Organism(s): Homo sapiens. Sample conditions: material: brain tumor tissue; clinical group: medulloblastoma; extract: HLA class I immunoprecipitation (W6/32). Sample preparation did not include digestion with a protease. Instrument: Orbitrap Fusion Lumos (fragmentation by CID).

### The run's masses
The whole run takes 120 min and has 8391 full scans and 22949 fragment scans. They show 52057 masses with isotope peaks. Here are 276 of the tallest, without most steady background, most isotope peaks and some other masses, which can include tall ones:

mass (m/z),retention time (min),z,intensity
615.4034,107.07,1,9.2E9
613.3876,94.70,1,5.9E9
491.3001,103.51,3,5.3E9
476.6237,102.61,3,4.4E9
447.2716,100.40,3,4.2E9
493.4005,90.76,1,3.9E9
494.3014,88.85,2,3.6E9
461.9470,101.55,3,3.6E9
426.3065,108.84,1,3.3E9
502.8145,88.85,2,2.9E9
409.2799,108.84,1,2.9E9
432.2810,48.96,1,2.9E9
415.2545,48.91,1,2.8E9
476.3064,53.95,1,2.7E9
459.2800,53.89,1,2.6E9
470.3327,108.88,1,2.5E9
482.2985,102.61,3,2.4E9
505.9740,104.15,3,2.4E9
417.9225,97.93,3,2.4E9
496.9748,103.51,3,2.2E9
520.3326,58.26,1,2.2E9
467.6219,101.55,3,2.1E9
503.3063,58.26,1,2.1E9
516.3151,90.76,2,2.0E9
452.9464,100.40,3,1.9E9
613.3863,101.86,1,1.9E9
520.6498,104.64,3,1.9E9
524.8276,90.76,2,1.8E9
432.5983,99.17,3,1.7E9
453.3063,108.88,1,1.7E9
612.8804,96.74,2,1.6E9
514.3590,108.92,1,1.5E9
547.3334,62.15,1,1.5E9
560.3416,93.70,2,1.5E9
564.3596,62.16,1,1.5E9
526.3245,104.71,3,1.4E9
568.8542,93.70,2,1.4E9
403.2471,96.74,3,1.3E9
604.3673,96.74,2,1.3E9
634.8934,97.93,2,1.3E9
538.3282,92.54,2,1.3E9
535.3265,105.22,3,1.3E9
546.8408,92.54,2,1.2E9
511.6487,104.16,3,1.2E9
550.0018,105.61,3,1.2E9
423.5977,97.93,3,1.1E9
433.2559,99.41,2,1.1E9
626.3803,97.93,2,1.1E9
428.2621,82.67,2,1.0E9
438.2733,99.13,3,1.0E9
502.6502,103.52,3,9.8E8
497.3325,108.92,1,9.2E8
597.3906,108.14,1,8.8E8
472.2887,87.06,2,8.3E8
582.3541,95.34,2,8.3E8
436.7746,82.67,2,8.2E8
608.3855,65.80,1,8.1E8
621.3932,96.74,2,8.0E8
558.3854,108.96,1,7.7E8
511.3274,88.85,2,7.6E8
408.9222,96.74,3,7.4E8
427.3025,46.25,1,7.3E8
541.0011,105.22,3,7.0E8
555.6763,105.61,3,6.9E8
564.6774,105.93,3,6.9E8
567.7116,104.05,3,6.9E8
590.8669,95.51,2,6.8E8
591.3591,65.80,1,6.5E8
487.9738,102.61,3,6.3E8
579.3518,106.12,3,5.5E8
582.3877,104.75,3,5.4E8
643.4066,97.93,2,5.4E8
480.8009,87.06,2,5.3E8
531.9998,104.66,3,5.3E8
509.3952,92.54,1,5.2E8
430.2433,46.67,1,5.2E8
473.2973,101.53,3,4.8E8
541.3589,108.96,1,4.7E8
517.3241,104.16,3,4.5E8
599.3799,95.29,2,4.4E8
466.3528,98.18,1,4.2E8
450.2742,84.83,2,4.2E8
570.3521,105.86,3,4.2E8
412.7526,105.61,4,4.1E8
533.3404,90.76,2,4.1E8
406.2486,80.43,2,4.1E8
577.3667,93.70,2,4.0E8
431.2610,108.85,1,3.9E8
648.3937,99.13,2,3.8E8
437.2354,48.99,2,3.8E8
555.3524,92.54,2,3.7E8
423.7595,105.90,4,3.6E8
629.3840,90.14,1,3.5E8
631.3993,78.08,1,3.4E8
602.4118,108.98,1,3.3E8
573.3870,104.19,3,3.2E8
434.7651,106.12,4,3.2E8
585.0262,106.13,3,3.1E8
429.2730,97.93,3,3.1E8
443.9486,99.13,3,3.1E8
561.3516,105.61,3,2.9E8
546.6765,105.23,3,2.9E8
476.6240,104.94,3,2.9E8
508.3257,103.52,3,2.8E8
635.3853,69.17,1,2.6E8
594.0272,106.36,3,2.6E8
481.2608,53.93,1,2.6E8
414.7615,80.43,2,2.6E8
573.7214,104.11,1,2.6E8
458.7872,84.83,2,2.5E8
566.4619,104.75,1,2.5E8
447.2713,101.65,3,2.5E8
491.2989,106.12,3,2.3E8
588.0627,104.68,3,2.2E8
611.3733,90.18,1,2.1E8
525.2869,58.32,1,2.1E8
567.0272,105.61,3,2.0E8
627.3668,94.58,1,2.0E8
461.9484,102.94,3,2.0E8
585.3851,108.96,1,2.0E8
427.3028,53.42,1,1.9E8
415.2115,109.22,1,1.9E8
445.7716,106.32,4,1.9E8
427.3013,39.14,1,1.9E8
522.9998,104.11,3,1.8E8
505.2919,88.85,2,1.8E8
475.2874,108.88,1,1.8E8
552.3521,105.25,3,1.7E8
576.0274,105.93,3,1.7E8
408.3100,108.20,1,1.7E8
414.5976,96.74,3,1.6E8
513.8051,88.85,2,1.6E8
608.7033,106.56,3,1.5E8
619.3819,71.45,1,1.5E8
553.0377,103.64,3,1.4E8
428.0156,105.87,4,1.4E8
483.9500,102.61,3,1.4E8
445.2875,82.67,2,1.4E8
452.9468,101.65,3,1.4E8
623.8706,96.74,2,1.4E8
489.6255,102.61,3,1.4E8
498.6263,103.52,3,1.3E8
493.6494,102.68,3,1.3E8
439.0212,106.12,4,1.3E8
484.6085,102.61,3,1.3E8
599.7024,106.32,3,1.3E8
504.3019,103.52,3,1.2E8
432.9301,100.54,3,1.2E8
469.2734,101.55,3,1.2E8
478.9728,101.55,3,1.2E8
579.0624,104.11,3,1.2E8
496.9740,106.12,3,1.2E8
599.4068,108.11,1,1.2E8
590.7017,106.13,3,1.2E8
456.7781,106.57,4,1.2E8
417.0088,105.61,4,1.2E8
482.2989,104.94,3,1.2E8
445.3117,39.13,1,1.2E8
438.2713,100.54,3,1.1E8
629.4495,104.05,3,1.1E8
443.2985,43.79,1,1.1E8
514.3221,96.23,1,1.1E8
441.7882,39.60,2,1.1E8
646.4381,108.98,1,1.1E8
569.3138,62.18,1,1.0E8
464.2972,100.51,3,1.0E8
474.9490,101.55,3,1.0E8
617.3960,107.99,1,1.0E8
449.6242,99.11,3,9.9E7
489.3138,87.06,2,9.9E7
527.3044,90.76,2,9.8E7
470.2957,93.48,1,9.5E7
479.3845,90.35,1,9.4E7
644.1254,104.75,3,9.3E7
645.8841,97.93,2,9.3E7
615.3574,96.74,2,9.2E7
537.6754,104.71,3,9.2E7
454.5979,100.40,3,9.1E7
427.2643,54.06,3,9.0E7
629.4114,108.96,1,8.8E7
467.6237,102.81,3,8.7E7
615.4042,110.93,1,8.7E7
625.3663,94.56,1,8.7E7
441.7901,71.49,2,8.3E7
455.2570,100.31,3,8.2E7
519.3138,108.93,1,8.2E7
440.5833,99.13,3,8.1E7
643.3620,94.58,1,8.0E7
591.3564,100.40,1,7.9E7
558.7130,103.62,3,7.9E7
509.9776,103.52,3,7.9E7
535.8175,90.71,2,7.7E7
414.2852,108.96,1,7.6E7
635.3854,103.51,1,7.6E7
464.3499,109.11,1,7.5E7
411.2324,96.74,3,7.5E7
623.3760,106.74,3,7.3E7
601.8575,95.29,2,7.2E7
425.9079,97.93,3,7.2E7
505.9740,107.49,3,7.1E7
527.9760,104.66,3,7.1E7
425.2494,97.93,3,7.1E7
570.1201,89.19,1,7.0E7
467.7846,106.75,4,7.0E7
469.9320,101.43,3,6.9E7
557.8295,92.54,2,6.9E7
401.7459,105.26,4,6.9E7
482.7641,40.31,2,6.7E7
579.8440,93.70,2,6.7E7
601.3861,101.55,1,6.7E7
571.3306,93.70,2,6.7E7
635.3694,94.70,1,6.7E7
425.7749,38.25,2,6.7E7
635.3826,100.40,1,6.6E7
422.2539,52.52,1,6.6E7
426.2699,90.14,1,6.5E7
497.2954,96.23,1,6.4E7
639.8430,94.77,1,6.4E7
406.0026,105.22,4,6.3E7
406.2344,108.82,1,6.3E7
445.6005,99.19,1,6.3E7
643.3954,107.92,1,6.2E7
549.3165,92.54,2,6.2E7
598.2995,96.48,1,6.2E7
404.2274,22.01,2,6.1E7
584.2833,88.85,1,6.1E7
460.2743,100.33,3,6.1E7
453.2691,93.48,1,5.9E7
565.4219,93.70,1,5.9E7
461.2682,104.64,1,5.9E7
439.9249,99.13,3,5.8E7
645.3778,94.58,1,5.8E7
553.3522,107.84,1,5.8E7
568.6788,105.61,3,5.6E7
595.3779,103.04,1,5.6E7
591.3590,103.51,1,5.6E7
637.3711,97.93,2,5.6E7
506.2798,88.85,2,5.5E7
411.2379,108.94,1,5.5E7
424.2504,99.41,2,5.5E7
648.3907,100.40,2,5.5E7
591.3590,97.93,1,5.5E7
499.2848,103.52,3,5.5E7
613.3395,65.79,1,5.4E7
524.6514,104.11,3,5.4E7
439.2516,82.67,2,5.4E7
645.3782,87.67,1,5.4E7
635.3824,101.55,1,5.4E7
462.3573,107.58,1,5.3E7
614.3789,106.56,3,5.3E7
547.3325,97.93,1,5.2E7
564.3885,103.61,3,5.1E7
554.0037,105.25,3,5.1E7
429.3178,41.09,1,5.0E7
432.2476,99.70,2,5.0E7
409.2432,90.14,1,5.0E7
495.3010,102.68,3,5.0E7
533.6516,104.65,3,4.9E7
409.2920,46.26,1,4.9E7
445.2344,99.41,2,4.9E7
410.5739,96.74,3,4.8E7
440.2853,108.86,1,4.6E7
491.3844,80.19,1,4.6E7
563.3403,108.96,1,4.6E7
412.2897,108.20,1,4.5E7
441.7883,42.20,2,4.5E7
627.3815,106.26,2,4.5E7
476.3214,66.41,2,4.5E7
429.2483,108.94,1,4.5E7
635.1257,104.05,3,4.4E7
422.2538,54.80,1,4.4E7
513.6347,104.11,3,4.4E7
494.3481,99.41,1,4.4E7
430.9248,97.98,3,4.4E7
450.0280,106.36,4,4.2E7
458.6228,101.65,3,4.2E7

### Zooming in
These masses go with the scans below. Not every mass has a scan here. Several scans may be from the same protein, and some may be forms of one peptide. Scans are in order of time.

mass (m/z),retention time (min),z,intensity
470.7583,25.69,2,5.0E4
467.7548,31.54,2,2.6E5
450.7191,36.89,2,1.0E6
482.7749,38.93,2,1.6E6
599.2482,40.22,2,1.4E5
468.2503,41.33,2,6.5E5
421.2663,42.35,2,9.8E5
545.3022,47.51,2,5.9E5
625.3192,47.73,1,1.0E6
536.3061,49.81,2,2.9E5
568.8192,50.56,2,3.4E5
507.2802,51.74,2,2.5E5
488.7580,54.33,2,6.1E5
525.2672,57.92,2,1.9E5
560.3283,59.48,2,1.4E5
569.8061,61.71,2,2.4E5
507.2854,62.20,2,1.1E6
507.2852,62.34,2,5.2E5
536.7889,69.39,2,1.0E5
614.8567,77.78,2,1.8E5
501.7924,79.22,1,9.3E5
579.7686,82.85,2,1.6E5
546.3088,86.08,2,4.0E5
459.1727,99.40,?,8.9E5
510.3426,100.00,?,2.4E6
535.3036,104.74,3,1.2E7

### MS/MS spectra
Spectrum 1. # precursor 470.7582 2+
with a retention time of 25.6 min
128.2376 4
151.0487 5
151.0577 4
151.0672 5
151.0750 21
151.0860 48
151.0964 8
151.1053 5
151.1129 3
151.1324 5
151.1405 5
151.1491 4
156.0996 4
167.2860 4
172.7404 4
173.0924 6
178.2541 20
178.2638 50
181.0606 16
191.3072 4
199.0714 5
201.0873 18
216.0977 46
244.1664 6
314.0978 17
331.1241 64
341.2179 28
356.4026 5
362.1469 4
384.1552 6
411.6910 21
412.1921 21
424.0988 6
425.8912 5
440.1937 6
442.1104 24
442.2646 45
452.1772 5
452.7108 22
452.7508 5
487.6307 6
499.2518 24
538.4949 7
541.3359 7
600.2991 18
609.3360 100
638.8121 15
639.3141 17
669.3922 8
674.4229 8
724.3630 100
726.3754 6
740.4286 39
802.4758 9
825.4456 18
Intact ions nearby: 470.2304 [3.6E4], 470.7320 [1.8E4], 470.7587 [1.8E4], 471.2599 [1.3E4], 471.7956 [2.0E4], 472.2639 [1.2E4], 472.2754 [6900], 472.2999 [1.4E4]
Ranking:
* AEAQVTPKP | 99%
Source protein: RecQ-mediated genome instability protein 1 (RMI1, Q9H9A7)
Assigned peaks:
244.1664	y2
341.2179	y3
442.2646	y4
541.3359	y5
669.3922	y6
740.4286	y7
201.0873	b2
499.2518	b5
600.2991	b6
825.4456	b8
173.0924	a2

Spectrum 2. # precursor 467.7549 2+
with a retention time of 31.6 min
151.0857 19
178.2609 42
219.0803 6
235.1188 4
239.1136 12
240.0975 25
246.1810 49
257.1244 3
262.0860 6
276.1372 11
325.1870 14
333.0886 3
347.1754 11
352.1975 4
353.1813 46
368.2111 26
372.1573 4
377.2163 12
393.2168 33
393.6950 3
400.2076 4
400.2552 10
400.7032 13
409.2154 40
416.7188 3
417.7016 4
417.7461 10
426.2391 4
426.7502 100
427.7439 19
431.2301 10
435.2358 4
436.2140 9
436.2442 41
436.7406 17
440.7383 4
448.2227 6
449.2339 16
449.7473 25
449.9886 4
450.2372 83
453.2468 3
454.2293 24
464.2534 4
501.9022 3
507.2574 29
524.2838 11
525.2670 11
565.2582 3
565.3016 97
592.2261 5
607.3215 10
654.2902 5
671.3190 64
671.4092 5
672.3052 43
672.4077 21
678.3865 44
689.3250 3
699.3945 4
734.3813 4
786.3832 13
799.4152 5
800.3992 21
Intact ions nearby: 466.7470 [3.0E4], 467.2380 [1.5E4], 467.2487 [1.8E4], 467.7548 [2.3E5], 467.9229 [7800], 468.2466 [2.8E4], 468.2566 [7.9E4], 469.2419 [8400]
Ranking:
* QQLTAM[Oxidation]KV | 99%
Source protein: Myosin-9 (MYH9, P35579) (or a close relative)
Assigned peaks:
246.1810	y2
393.2168	y3
464.2534	y4
565.3016	y5
678.3865	y6
257.1244	b2
689.3250	b6
409.2154	b7++
400.2552	y4-CH4SO
239.1136	b2-H2O
240.0975	b2-NH3
352.1975	b3-H2O
353.1813	b3-NH3
453.2468	b4-H2O
454.2293	b4-NH3
524.2838	b5-H2O
525.2670	b5-NH3
671.3190	b6-H2O
672.3052	b6-NH3
799.4152	b7-H2O
800.3992	b7-NH3
400.2076	b7-H2O++
400.7032	b7-NH3++
219.0803	int(AM[Oxidation])
276.1372	int(M[Oxidation]K)
347.1754	int(AM[Oxidation]K)
448.2227	int(TAM[Oxidation]K)

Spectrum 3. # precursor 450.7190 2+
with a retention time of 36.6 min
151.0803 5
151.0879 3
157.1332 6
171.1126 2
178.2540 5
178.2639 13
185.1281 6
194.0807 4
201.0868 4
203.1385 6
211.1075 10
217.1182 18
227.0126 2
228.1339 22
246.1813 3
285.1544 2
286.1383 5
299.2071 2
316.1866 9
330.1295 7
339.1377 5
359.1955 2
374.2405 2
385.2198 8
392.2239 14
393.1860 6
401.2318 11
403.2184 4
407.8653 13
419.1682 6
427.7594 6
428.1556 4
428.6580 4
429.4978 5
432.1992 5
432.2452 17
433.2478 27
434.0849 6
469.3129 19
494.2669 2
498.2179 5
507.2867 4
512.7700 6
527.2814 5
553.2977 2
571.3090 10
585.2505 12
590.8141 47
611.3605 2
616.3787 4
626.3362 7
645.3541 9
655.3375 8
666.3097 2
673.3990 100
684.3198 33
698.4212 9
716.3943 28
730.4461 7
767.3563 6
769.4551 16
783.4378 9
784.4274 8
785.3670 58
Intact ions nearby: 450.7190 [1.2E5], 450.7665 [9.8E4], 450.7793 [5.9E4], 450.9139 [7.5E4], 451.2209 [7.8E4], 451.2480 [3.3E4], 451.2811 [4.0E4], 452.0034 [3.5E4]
Ranking:
* AEEPASVTP | 99%
Source protein: Transport and Golgi organization protein 1 homolog (MIA3, Q5JRA6)
Assigned peaks:
217.1182	y2
316.1866	y3
403.2184	y4
571.3090	y6
201.0868	b2
330.1295	b3
498.2179	b5
585.2505	b6
684.3198	b7
785.3670	b8
553.2977	y6-H2O
666.3097	b7-H2O
767.3563	b8-H2O
Likely also present: ALADGVQKV/2 at m/z 450.76, with b2 185.1281, y2 246.1813, y3 374.2405, b6 527.2814, y6 645.3541, b7 655.3375, y7 716.3943, b8 783.4378

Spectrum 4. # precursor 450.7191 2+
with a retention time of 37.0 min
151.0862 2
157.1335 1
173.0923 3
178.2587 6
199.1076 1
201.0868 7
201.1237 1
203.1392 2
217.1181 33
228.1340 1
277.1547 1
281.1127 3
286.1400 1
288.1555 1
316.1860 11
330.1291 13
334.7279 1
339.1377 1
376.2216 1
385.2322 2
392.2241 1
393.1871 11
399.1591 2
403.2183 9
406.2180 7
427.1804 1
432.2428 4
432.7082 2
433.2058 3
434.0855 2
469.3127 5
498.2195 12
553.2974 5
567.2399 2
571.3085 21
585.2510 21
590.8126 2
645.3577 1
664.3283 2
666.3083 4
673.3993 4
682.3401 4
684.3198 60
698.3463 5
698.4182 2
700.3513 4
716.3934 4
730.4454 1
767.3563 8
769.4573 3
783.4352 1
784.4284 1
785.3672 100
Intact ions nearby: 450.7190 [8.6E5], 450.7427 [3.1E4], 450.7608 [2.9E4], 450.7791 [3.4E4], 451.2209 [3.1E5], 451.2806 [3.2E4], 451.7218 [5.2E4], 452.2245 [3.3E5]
Same precursor as scan 3 and at about the same time. The peaks in common include scan 3's b5, b6, b7, b8, y2, y3, y4 and y6.
Ranking:
* AEEPASVTP | 99%
Source protein: Transport and Golgi organization protein 1 homolog (MIA3, Q5JRA6)
Assigned peaks:
217.1181	y2
316.1860	y3
403.2183	y4
571.3085	y6
700.3513	y7
201.0868	b2
330.1291	b3
427.1804	b4
498.2195	b5
585.2510	b6
684.3198	b7
785.3672	b8
199.1076	y2-H2O
553.2974	y6-H2O
682.3401	y7-H2O
567.2399	b6-H2O
666.3083	b7-H2O
767.3563	b8-H2O
173.0923	a2
201.1237	int(VT)
288.1555	int(SVT)
Likely also present: VAKAVTQAL/2 at m/z 450.78, with y2 203.1392, y4 432.2428, b5 469.3127, b7 698.4182, y7 730.4454, b8 769.4573

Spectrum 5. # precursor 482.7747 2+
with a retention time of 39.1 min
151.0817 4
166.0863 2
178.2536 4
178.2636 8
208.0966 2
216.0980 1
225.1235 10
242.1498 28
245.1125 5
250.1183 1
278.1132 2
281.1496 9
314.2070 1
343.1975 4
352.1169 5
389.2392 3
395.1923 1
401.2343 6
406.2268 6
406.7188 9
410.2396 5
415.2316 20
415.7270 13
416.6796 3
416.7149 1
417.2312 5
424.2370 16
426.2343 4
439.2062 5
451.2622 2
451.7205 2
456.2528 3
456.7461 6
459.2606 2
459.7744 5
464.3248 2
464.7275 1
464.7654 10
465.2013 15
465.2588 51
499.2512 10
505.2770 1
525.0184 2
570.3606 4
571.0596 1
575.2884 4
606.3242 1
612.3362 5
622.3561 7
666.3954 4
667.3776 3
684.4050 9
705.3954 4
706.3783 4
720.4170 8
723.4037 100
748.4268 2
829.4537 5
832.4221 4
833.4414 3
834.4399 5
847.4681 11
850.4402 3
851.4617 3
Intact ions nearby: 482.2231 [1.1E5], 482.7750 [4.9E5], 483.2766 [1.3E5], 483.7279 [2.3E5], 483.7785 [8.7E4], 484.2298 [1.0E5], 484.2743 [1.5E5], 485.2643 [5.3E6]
Ranking:
* IQTKVNYV | 99%
Source protein: AP-2 complex subunit beta (AP2B1, P63010) (or a close relative)
Assigned peaks:
281.1496	y2
395.1923	y3
622.3561	y5
723.4037	y6
851.4617	y7
426.2343	y7++
242.1498	b2
343.1975	b3
570.3606	b5
684.4050	b6
847.4681	b7
424.2370	b7++
705.3954	y6-H2O
706.3783	y6-NH3
834.4399	y7-NH3
417.2312	y7-H2O++
225.1235	b2-NH3
666.3954	b6-H2O
667.3776	b6-NH3
829.4537	b7-H2O
415.2316	b7-H2O++
415.7270	b7-NH3++
250.1183	int(NY-CO)
278.1132	int(NY)
505.2770	int(KVNY)

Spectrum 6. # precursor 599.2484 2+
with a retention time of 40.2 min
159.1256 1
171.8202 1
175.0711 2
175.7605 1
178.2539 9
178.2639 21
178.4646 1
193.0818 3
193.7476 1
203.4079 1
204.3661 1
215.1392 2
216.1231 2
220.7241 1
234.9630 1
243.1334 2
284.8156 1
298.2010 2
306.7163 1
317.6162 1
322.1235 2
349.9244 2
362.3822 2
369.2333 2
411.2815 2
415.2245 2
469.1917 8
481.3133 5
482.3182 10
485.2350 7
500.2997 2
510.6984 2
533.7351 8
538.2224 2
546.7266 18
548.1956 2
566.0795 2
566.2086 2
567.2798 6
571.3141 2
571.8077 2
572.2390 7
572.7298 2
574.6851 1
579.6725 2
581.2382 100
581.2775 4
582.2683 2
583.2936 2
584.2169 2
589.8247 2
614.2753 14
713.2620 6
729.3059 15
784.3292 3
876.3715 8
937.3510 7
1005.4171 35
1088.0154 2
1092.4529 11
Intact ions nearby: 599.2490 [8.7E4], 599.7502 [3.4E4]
Ranking:
* LEGGQEDFESS | 99%
Source protein: Keratin, type I cytoskeletal 9 (KRT9, P35527) (or a close relative), a common contaminant
Assigned peaks:
193.0818	y2
322.1235	y3
469.1917	y4
584.2169	y5
713.2620	y6
243.1334	b2
485.2350	b5
614.2753	b6
729.3059	b7
876.3715	b8
1005.4171	b9
1092.4529	b10
175.0711	y2-H2O
566.2086	y5-H2O
937.3510	y9-H2O
215.1392	a2

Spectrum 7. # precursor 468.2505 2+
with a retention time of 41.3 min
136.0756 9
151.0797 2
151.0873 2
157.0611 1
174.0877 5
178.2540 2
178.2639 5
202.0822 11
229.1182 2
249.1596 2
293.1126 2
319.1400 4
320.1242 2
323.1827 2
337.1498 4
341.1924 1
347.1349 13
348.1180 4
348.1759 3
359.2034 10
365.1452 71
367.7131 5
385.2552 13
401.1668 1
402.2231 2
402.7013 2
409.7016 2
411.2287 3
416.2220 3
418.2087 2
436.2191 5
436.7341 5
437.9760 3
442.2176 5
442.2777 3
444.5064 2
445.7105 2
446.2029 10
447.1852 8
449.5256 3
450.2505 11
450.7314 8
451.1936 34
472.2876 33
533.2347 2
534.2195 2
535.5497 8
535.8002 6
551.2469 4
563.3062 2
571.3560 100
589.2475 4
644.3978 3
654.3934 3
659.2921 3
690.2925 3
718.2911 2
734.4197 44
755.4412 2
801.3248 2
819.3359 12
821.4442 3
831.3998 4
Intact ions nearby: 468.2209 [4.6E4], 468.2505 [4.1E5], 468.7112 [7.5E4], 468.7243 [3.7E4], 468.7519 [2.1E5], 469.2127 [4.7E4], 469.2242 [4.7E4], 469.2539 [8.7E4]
Ranking:
* NSYVSPRI | 99%
Source protein: E3 ubiquitin-protein ligase MARCHF7 (MARCHF7, Q9H992)
Assigned peaks:
385.2552	y3
472.2876	y4
571.3560	y5
734.4197	y6
367.7131	y6++
821.4442	y7
411.2287	y7++
202.0822	b2
365.1452	b3
551.2469	b5
402.7013	b7++
359.2034	y6-NH3++
402.2231	y7-H2O++
347.1349	b3-H2O
348.1180	b3-NH3
446.2029	b4-H2O
447.1852	b4-NH3
533.2347	b5-H2O
534.2195	b5-NH3
174.0877	a2
337.1498	a3
323.1827	int(SPR-H2O)
341.1924	int(SPR)
136.0756	Imm-Y

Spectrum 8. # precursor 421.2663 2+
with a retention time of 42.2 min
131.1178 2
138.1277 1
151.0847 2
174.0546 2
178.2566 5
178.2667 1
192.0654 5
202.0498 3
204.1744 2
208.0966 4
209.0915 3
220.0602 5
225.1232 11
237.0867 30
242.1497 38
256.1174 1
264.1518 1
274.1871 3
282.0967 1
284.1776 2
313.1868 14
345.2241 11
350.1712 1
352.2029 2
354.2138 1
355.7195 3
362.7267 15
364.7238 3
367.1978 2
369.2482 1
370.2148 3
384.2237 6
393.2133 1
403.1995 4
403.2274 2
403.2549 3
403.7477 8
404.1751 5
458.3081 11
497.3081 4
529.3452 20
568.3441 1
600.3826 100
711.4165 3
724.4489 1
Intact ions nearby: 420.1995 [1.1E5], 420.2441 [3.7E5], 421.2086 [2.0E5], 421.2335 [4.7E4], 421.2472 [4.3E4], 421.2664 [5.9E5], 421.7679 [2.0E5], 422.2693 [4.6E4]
Ranking:
* LQAALARV | 99%
Source protein: Myosin-9 (MYH9, P35579) (or a close relative)
Assigned peaks:
274.1871	y2
345.2241	y3
458.3081	y4
529.3452	y5
600.3826	y6
364.7238	y7++
242.1497	b2
313.1868	b3
384.2237	b4
497.3081	b5
568.3441	b6
724.4489	b7
362.7267	b7++
711.4165	y7-NH3
225.1232	b2-NH3
367.1978	b4-NH3
354.2138	b7-NH3++

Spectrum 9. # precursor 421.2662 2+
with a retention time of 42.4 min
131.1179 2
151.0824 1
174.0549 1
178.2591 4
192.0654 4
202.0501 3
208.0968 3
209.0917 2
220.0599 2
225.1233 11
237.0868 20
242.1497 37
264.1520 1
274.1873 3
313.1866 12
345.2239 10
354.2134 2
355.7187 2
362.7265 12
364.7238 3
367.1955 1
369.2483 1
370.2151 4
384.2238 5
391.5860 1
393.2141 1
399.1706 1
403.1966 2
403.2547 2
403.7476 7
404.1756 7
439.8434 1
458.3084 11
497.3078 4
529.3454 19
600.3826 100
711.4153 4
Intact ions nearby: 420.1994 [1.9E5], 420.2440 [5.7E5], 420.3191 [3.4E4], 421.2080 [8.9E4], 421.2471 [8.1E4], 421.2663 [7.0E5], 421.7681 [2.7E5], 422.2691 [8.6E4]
The same precursor as scan 8 and at about the same time. Recurring here: that scan's b5, b7++, y2, y3, y4, y5, y6 and y7++.
Ranking:
* LQAALARV | 99%
Source protein: Myosin-9 (MYH9, P35579) (or a close relative)
Assigned peaks:
274.1873	y2
345.2239	y3
458.3084	y4
529.3454	y5
600.3826	y6
364.7238	y7++
242.1497	b2
313.1866	b3
384.2238	b4
497.3078	b5
362.7265	b7++
711.4153	y7-NH3
225.1233	b2-NH3
367.1955	b4-NH3
354.2134	b7-NH3++

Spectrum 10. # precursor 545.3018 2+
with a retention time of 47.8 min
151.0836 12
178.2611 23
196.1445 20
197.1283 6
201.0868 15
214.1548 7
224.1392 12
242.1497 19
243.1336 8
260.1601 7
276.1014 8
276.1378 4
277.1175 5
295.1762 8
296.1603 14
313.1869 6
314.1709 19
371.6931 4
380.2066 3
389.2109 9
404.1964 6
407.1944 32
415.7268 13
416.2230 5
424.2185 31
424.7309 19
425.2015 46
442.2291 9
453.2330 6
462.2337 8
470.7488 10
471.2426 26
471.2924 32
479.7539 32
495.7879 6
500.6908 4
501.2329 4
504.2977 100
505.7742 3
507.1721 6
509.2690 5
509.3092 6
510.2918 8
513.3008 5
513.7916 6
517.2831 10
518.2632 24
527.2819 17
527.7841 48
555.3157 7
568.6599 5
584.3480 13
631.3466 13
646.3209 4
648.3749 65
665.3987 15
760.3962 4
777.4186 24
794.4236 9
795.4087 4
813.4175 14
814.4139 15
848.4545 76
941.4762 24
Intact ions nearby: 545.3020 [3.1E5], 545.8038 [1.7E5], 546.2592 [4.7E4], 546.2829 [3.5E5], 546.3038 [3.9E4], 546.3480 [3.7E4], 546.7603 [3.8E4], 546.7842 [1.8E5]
Ranking:
* QIAELKM[Oxidation]QL | 99%
Source protein: Myosin-9 (MYH9, P35579) (or a close relative)
Assigned peaks:
260.1601	y2
407.1944	y3
648.3749	y5
777.4186	y6
389.2109	y6++
848.4545	y7
424.7309	y7++
242.1497	b2
313.1869	b3
442.2291	b4
555.3157	b5
415.7268	b7++
479.7539	b8++
243.1336	y2-NH3
471.2924	y4-CH4SO
517.2831	y4-H2O
518.2632	y4-NH3
631.3466	y5-NH3
760.3962	y6-NH3
380.2066	y6-H2O++
224.1392	b2-H2O
295.1762	b3-H2O
296.1603	b3-NH3
424.2185	b4-H2O
425.2015	b4-NH3
665.3987	b6-H2O
813.4175	b7-NH3
941.4762	b8-NH3
470.7488	b8-H2O++
471.2426	b8-NH3++
214.1548	a2
513.3008	parent-CH4SO++
201.0868	int(AE)
276.1014	int(M[Oxidation]Q)
276.1378	int(KM[Oxidation])
314.1709	int(IAE)
404.1964	int(KM[Oxidation]Q)

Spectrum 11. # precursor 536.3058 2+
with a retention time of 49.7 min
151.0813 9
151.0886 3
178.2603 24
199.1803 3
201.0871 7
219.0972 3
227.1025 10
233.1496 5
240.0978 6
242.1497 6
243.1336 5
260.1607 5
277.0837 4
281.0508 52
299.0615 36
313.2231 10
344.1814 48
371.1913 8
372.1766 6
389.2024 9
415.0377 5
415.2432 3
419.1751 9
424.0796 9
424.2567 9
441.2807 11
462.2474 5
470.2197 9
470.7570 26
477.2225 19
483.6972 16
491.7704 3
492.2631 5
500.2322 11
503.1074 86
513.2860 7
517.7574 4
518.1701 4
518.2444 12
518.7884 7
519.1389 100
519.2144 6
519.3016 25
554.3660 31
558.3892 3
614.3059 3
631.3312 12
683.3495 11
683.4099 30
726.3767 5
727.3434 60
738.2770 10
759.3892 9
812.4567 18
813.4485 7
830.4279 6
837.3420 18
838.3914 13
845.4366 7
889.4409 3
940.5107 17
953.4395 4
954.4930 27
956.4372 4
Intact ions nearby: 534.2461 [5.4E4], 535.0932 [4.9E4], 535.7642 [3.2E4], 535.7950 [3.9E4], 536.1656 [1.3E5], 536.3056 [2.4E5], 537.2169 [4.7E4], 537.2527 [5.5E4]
Ranking:
* KIAQLEEQL | 99%
Source protein: Myosin-9 (MYH9, P35579)
Assigned peaks:
260.1607	y2
389.2024	y3
518.2444	y4
631.3312	y5
759.3892	y6
830.4279	y7
313.2231	b3
441.2807	b4
554.3660	b5
683.4099	b6
812.4567	b7
940.5107	b8
470.7570	b8++
242.1497	y2-H2O
243.1336	y2-NH3
371.1913	y3-H2O
372.1766	y3-NH3
500.2322	y4-H2O
614.3059	y5-NH3
424.2567	b4-NH3
462.2474	b8-NH3++

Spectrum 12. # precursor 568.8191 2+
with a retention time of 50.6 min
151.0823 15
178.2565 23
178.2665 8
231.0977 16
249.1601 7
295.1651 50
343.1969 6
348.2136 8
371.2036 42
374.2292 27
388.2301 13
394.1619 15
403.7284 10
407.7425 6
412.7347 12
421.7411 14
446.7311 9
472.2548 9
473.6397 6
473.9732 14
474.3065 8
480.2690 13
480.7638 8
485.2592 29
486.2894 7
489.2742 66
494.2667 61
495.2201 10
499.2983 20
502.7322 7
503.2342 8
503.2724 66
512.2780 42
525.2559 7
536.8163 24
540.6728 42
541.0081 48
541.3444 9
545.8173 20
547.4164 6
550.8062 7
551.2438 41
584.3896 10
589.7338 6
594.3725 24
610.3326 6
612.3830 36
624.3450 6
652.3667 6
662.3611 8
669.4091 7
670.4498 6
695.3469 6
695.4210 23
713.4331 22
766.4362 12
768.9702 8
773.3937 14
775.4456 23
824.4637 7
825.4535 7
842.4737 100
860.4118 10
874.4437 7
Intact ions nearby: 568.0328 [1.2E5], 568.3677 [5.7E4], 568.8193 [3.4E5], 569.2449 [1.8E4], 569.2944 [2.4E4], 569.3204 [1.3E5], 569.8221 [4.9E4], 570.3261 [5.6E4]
Ranking:
* RVDKITEYL | 99%
Source protein: AP-2 complex subunit beta (AP2B1, P63010) (or a close relative)
Assigned peaks:
295.1651	y2
525.2559	y4
766.4362	y6
371.2036	b3
499.2983	b4
612.3830	b5
713.4331	b6
842.4737	b7
421.7411	b7++
503.2724	b8++
594.3725	b5-H2O
695.4210	b6-H2O
348.2136	b6-H2O++
824.4637	b7-H2O
825.4535	b7-NH3
412.7347	b7-H2O++
494.2667	b8-H2O++
584.3896	a5
231.0977	int(TE)
343.1969	int(VDK)
394.1619	int(TEY)

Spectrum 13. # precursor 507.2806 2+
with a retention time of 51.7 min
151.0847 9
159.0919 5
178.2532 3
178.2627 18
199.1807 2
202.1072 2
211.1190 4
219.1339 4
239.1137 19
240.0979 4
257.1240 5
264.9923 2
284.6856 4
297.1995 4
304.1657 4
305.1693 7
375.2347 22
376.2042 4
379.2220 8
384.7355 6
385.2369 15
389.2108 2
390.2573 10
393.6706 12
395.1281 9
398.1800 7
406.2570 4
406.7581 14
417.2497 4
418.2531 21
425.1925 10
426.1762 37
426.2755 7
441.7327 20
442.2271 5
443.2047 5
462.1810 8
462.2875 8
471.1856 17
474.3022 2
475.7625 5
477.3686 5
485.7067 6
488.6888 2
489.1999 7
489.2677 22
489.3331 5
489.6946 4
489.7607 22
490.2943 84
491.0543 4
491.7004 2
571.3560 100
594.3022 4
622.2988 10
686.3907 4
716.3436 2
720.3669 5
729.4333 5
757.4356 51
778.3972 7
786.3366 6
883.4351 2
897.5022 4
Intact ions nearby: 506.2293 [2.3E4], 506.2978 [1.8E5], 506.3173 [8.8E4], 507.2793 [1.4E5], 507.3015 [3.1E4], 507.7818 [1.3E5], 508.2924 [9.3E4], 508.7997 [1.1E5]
Ranking:
* QQWPVRSI | 99%
Source protein: Exportin-6 (XPO6, Q96QU8)
Assigned peaks:
219.1339	y2
375.2347	y3
474.3022	y4
571.3560	y5
757.4356	y6
379.2220	y6++
257.1240	b2
443.2047	b3
441.7327	b7++
239.1137	b2-H2O
240.0979	b2-NH3
425.1925	b3-H2O
426.1762	b3-NH3
622.2988	b5-NH3
778.3972	b6-NH3
389.2108	b6-H2O++
159.0919	Imm-W

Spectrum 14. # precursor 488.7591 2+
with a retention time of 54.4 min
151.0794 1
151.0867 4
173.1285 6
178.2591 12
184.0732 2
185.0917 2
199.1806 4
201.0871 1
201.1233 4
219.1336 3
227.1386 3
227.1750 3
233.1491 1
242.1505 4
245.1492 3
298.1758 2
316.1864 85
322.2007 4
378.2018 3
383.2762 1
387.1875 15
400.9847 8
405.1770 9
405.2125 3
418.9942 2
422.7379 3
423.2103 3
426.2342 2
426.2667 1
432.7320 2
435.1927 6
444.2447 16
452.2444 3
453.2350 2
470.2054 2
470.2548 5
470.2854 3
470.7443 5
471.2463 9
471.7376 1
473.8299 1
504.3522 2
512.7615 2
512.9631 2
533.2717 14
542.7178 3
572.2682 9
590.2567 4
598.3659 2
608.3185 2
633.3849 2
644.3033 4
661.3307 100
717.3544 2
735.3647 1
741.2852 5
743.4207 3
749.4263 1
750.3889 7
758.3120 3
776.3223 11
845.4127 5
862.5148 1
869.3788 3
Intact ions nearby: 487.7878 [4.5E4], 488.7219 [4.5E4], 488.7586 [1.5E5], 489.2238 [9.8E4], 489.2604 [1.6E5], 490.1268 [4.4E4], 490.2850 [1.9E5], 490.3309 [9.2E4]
Ranking:
* LQYQQPSI | 99%
Source protein: Serine/threonine-protein kinase WNK1 (WNK1, Q9H4A3)
Assigned peaks:
219.1336	y2
316.1864	y3
444.2447	y4
735.3647	y6
242.1505	b2
405.2125	b3
533.2717	b4
661.3307	b5
845.4127	b7
201.1233	y2-H2O
298.1758	y3-H2O
426.2342	y4-H2O
717.3544	y6-H2O
644.3033	b5-NH3
185.0917	int(PS)

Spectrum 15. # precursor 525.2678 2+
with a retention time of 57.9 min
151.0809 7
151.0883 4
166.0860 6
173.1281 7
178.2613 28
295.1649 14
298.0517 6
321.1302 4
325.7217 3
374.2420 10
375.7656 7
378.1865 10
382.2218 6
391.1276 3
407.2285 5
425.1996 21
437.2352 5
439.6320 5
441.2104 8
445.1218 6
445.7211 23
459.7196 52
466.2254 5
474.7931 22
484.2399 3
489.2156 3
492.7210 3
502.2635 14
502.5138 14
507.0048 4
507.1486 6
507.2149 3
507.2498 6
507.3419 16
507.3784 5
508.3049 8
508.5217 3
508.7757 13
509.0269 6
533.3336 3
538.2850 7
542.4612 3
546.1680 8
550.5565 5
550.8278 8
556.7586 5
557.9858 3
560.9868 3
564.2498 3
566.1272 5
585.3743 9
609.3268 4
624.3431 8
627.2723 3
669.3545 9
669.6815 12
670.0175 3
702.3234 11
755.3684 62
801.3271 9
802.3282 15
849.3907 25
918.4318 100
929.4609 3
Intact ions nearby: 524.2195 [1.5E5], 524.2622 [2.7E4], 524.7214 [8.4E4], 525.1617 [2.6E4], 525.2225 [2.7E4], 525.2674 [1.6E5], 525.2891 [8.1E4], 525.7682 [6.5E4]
Ranking:
* [Acetyl]-AQQAADKYL | 85%
Source protein: Myosin-9 (MYH9, P35579)
Assigned peaks:
295.1649	y2
538.2850	y4
609.3268	y5
441.2104	b4
627.2723	b6
755.3684	b7
378.1865	b7++
918.4318	b8
459.7196	b8++

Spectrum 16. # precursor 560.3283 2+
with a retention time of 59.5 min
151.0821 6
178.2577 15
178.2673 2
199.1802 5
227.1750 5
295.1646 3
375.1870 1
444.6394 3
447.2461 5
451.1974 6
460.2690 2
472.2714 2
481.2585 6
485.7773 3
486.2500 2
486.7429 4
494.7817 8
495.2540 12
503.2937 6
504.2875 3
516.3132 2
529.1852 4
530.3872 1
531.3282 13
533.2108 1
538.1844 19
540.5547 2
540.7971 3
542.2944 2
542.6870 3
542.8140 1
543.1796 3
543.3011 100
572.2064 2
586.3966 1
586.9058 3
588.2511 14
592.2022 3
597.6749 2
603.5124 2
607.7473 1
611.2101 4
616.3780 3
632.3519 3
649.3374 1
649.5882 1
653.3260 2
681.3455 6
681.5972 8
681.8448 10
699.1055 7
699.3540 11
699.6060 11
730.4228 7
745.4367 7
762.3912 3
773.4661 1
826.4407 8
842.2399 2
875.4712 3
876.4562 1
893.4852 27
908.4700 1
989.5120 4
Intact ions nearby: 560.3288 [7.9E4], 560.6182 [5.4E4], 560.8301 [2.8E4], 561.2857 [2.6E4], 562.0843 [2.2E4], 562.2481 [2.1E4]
Ranking:
* IIYNLRNTL | 99%
Source protein: Apolipoprotein L6 (APOL6, Q9BWW8)
Assigned peaks:
503.2937	y4
616.3780	y5
730.4228	y6
893.4852	y7
447.2461	y7++
227.1750	b2
504.2875	b4
773.4661	b6
494.7817	b8++
875.4712	y7-H2O
876.4562	y7-NH3
485.7773	b8-H2O++
199.1802	a2

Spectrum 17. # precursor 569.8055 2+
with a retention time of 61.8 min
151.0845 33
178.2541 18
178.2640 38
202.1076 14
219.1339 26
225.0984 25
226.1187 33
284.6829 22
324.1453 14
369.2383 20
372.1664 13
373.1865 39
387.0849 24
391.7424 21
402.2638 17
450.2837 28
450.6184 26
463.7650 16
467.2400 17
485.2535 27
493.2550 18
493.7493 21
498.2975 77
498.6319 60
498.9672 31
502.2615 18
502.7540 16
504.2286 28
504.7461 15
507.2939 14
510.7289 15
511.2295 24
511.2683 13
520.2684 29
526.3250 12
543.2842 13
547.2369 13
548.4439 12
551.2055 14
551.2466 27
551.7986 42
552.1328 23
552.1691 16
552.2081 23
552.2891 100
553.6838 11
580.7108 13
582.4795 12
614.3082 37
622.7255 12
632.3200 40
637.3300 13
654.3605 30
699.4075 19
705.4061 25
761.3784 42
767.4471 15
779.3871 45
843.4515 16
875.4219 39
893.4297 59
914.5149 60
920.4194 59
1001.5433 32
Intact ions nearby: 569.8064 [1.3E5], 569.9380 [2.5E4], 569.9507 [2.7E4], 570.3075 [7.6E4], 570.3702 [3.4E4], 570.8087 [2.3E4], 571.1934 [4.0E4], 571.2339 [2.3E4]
Ranking:
* HSFIFFNKV | 99%
Source protein: Serine/threonine-protein phosphatase 4 regulatory subunit 3A (PPP4R3A, Q6IN85)
Assigned peaks:
507.2939	y4
654.3605	y5
767.4471	y6
914.5149	y7
1001.5433	y8
225.0984	b2
372.1664	b3
485.2535	b4
632.3200	b5
779.3871	b6
893.4297	b7
511.2683	b8++
637.3300	y5-NH3
467.2400	b4-H2O
614.3082	b5-H2O
761.3784	b6-H2O
875.4219	b7-H2O
502.2615	b8-H2O++
502.7540	b8-NH3++

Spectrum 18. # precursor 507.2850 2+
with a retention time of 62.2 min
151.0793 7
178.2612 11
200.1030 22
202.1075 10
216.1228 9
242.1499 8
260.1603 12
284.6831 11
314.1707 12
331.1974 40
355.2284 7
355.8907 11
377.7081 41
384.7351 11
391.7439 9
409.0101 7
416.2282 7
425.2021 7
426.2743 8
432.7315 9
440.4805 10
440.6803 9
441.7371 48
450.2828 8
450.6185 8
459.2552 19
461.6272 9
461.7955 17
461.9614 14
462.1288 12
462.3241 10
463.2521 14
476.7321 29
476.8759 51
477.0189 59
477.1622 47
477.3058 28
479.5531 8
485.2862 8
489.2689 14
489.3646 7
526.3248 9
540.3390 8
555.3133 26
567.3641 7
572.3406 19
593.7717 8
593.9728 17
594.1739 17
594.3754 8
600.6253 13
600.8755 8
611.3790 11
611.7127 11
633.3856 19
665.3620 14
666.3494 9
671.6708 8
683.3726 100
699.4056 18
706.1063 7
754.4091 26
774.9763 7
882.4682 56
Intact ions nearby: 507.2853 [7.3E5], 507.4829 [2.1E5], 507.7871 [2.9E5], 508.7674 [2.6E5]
Ranking:
* QIAELQAQI | 99%
Source protein: Myosin-9 (MYH9, P35579) (or a close relative)
Assigned peaks:
260.1603	y2
331.1974	y3
459.2552	y4
572.3406	y5
242.1499	b2
555.3133	b5
683.3726	b6
754.4091	b7
882.4682	b8
314.1707	y3-NH3
425.2021	b4-NH3
665.3620	b6-H2O
666.3494	b6-NH3

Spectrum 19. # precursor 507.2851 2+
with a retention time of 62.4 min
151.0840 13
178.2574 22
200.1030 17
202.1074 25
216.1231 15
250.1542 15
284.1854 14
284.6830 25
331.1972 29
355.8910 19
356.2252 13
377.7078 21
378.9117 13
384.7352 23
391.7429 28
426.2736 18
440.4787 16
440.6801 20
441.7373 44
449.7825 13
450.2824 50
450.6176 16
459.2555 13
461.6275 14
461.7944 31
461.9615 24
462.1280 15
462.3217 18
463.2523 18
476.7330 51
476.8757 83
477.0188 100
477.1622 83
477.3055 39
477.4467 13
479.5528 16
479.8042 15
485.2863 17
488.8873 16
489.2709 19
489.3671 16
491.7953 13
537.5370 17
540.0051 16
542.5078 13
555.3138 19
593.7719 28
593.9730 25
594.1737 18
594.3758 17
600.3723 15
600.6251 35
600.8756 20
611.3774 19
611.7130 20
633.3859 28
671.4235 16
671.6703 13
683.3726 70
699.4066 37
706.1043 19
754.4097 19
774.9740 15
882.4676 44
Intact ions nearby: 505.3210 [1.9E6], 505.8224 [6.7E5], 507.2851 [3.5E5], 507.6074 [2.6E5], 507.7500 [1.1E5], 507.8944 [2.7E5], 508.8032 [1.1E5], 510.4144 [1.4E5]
Same precursor as scan 18 and at about the same time. The peaks in common include scan 18's b5, b6, b7, b8, y3 and y4.
Ranking:
* QIAELQAQI | 90%
Source protein: Myosin-9 (MYH9, P35579) (or a close relative)
Assigned peaks:
331.1972	y3
459.2555	y4
555.3138	b5
683.3726	b6
754.4097	b7
882.4676	b8

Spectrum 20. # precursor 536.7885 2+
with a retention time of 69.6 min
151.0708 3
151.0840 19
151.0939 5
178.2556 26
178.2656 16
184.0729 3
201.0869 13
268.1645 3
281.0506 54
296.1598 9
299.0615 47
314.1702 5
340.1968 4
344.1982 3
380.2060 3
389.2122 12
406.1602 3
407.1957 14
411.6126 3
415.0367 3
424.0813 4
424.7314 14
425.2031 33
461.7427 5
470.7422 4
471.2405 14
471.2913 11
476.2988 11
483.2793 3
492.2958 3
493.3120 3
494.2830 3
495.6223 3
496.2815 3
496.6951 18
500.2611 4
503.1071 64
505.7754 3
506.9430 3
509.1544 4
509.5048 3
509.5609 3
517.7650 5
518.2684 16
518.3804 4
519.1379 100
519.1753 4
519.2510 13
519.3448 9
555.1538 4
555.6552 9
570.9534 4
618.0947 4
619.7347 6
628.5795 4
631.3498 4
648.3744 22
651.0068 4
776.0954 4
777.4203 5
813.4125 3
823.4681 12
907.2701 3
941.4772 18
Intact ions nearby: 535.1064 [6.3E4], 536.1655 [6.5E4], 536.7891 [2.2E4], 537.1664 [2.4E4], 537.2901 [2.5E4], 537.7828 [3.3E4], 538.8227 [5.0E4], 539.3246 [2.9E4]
Compared with scan 10, the neutral mass is about 17.03 Da lighter. Recurring here: that scan's y3, y5, y6, y6++ and y7++. Moved by the same mass, divided by the ion's charge: scan 10's b3 to 296.1598, b4 to 425.2031, b8++ to 471.2405.
Ranking:
* [Gln->pyro-Glu]-QIAELKM[Oxidation]QL | 99%
Source protein: Myosin-9 (MYH9, P35579) (or a close relative)
Assigned peaks:
407.1957	y3
648.3744	y5
777.4203	y6
389.2122	y6++
424.7314	y7++
296.1598	b3
425.2031	b4
813.4125	b7
941.4772	b8
471.2405	b8++
471.2913	y4-CH4SO
518.2684	y4-NH3
631.3498	y5-NH3
380.2060	y6-H2O++
268.1645	a3
314.1702	int(IAE)

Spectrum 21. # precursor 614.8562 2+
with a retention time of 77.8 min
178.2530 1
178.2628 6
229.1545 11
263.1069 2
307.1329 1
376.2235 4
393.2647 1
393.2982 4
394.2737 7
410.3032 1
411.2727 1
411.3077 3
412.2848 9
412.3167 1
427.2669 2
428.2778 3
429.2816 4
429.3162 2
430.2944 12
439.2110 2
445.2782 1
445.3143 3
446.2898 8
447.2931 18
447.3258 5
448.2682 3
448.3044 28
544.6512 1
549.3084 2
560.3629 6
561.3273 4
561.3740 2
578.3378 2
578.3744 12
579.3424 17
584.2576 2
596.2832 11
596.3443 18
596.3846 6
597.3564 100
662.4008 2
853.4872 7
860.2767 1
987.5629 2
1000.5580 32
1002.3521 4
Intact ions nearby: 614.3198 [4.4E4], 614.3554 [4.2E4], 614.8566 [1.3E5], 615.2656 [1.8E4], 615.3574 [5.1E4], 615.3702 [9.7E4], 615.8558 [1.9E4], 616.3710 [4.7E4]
Ranking:
* IQDLNRIFPL | 90%
Source protein: Serglycin (SRGN, P10124)
Assigned peaks:
229.1545	y2
376.2235	y3
987.5629	y8
853.4872	b7
1000.5580	b8
549.3084	b9++

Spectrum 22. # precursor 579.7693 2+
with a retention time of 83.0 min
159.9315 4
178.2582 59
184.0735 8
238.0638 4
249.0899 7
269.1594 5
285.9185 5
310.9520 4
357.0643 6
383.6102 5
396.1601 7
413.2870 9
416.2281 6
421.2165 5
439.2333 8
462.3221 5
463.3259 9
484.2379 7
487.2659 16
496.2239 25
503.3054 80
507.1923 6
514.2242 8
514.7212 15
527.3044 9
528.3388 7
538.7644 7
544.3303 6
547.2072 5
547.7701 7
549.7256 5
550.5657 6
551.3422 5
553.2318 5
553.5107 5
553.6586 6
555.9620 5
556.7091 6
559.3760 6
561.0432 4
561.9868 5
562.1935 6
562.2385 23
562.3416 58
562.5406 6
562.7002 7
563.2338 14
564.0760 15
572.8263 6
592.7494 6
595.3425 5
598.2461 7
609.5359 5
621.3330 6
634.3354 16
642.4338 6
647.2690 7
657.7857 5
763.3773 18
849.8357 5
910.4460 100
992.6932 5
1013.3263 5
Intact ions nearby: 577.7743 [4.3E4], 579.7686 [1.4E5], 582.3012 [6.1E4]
Ranking:
* TM[Oxidation]FEFAFHL | 99%
Source protein: StAR-related lipid transfer protein 3 (STARD3, Q14849)
Assigned peaks:
269.1594	y2
416.2281	y3
487.2659	y4
634.3354	y5
763.3773	y6
910.4460	y7
249.0899	b2
396.1601	b3
514.2242	b8++
507.1923	b4-H2O
547.7701	parent-CH4SO++

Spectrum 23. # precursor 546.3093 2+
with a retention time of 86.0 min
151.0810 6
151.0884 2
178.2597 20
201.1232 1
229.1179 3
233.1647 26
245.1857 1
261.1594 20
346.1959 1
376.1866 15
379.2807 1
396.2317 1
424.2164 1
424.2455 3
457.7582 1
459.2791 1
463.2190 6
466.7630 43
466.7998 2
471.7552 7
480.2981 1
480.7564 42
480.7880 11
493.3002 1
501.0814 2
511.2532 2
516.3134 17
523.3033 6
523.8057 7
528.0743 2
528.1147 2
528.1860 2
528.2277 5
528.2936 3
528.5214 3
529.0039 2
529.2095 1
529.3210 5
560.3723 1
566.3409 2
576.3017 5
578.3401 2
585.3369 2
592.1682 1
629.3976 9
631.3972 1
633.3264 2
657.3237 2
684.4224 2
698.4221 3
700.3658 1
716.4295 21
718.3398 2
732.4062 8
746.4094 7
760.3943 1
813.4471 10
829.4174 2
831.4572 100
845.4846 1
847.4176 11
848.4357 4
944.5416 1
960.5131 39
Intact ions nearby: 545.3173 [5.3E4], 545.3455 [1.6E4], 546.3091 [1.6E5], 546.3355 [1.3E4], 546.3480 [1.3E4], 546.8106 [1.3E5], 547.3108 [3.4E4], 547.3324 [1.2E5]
Ranking:
* FLDSLRDLI | 99%
Source protein: AP-2 complex subunit beta (AP2B1, P63010)
Assigned peaks:
245.1857	y2
516.3134	y4
629.3976	y5
716.4295	y6
831.4572	y7
944.5416	y8
261.1594	b2
376.1866	b3
463.2190	b4
576.3017	b5
732.4062	b6
424.2164	b7++
960.5131	b8
480.7564	b8++
698.4221	y6-H2O
813.4471	y7-H2O
829.4174	b7-H2O
471.7552	b8-H2O++
233.1647	a2
201.1232	int(SL)
229.1179	int(LD)

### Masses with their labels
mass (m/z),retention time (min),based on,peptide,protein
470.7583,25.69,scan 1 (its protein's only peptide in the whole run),AEAQVTPKP,RMI1 (rests on one peptide)
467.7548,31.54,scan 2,QQLTAM[Oxidation]KV,MYH9 (or a close relative)
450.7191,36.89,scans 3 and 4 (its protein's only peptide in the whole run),AEEPASVTP,MIA3 (rests on one peptide)
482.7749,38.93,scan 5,IQTKVNYV,AP2B1 (or a close relative)
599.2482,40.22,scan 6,LEGGQEDFESS,"KRT9 (or a close relative), a contaminant"
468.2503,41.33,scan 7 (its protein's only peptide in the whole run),NSYVSPRI,MARCHF7 (rests on one peptide)
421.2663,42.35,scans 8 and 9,LQAALARV,MYH9 (or a close relative)
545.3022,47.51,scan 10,QIAELKM[Oxidation]QL,MYH9 (or a close relative)
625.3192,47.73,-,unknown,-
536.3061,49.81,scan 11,KIAQLEEQL,MYH9
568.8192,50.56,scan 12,RVDKITEYL,AP2B1 (or a close relative)
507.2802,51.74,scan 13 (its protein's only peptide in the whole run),QQWPVRSI,XPO6 (rests on one peptide)
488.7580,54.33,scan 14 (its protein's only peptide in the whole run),LQYQQPSI,WNK1 (rests on one peptide)
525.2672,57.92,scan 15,[Acetyl]-AQQAADKYL,MYH9
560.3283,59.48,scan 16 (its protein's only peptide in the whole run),IIYNLRNTL,APOL6 (rests on one peptide)
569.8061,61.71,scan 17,HSFIFFNKV,PPP4R3A
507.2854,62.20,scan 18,QIAELQAQI,MYH9 (or a close relative)
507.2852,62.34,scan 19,QIAELQAQI,MYH9 (or a close relative)
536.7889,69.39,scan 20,[Gln->pyro-Glu]-QIAELKM[Oxidation]QL,MYH9 (or a close relative)
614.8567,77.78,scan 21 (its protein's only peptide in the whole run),IQDLNRIFPL,SRGN (rests on one peptide)
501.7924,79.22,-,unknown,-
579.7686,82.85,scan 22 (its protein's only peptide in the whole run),TM[Oxidation]FEFAFHL,STARD3 (rests on one peptide)
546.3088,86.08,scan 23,FLDSLRDLI,AP2B1
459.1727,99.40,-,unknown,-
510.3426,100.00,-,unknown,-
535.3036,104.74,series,"likely an ethoxylated polymer, in a series 44.026 Da apart in neutral mass",-

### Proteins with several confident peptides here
- Scans 2, 8, 9, 10, 11, 15, 18, 19 and 20: 6 peptides of Myosin-9 (MYH9, P35579). These scans cover residues 2-10, 804-811, 1063-1078, 1085-1092 and 1815-1823 of its 1960 residues. 4 of the peptides could also come from a close relative.
- Scans 5, 12 and 23: 3 peptides of AP-2 complex subunit beta (AP2B1, P63010). These scans cover residues 114-122, 161-169 and 399-406 of its 937 residues. 2 of the peptides could also come from a close relative.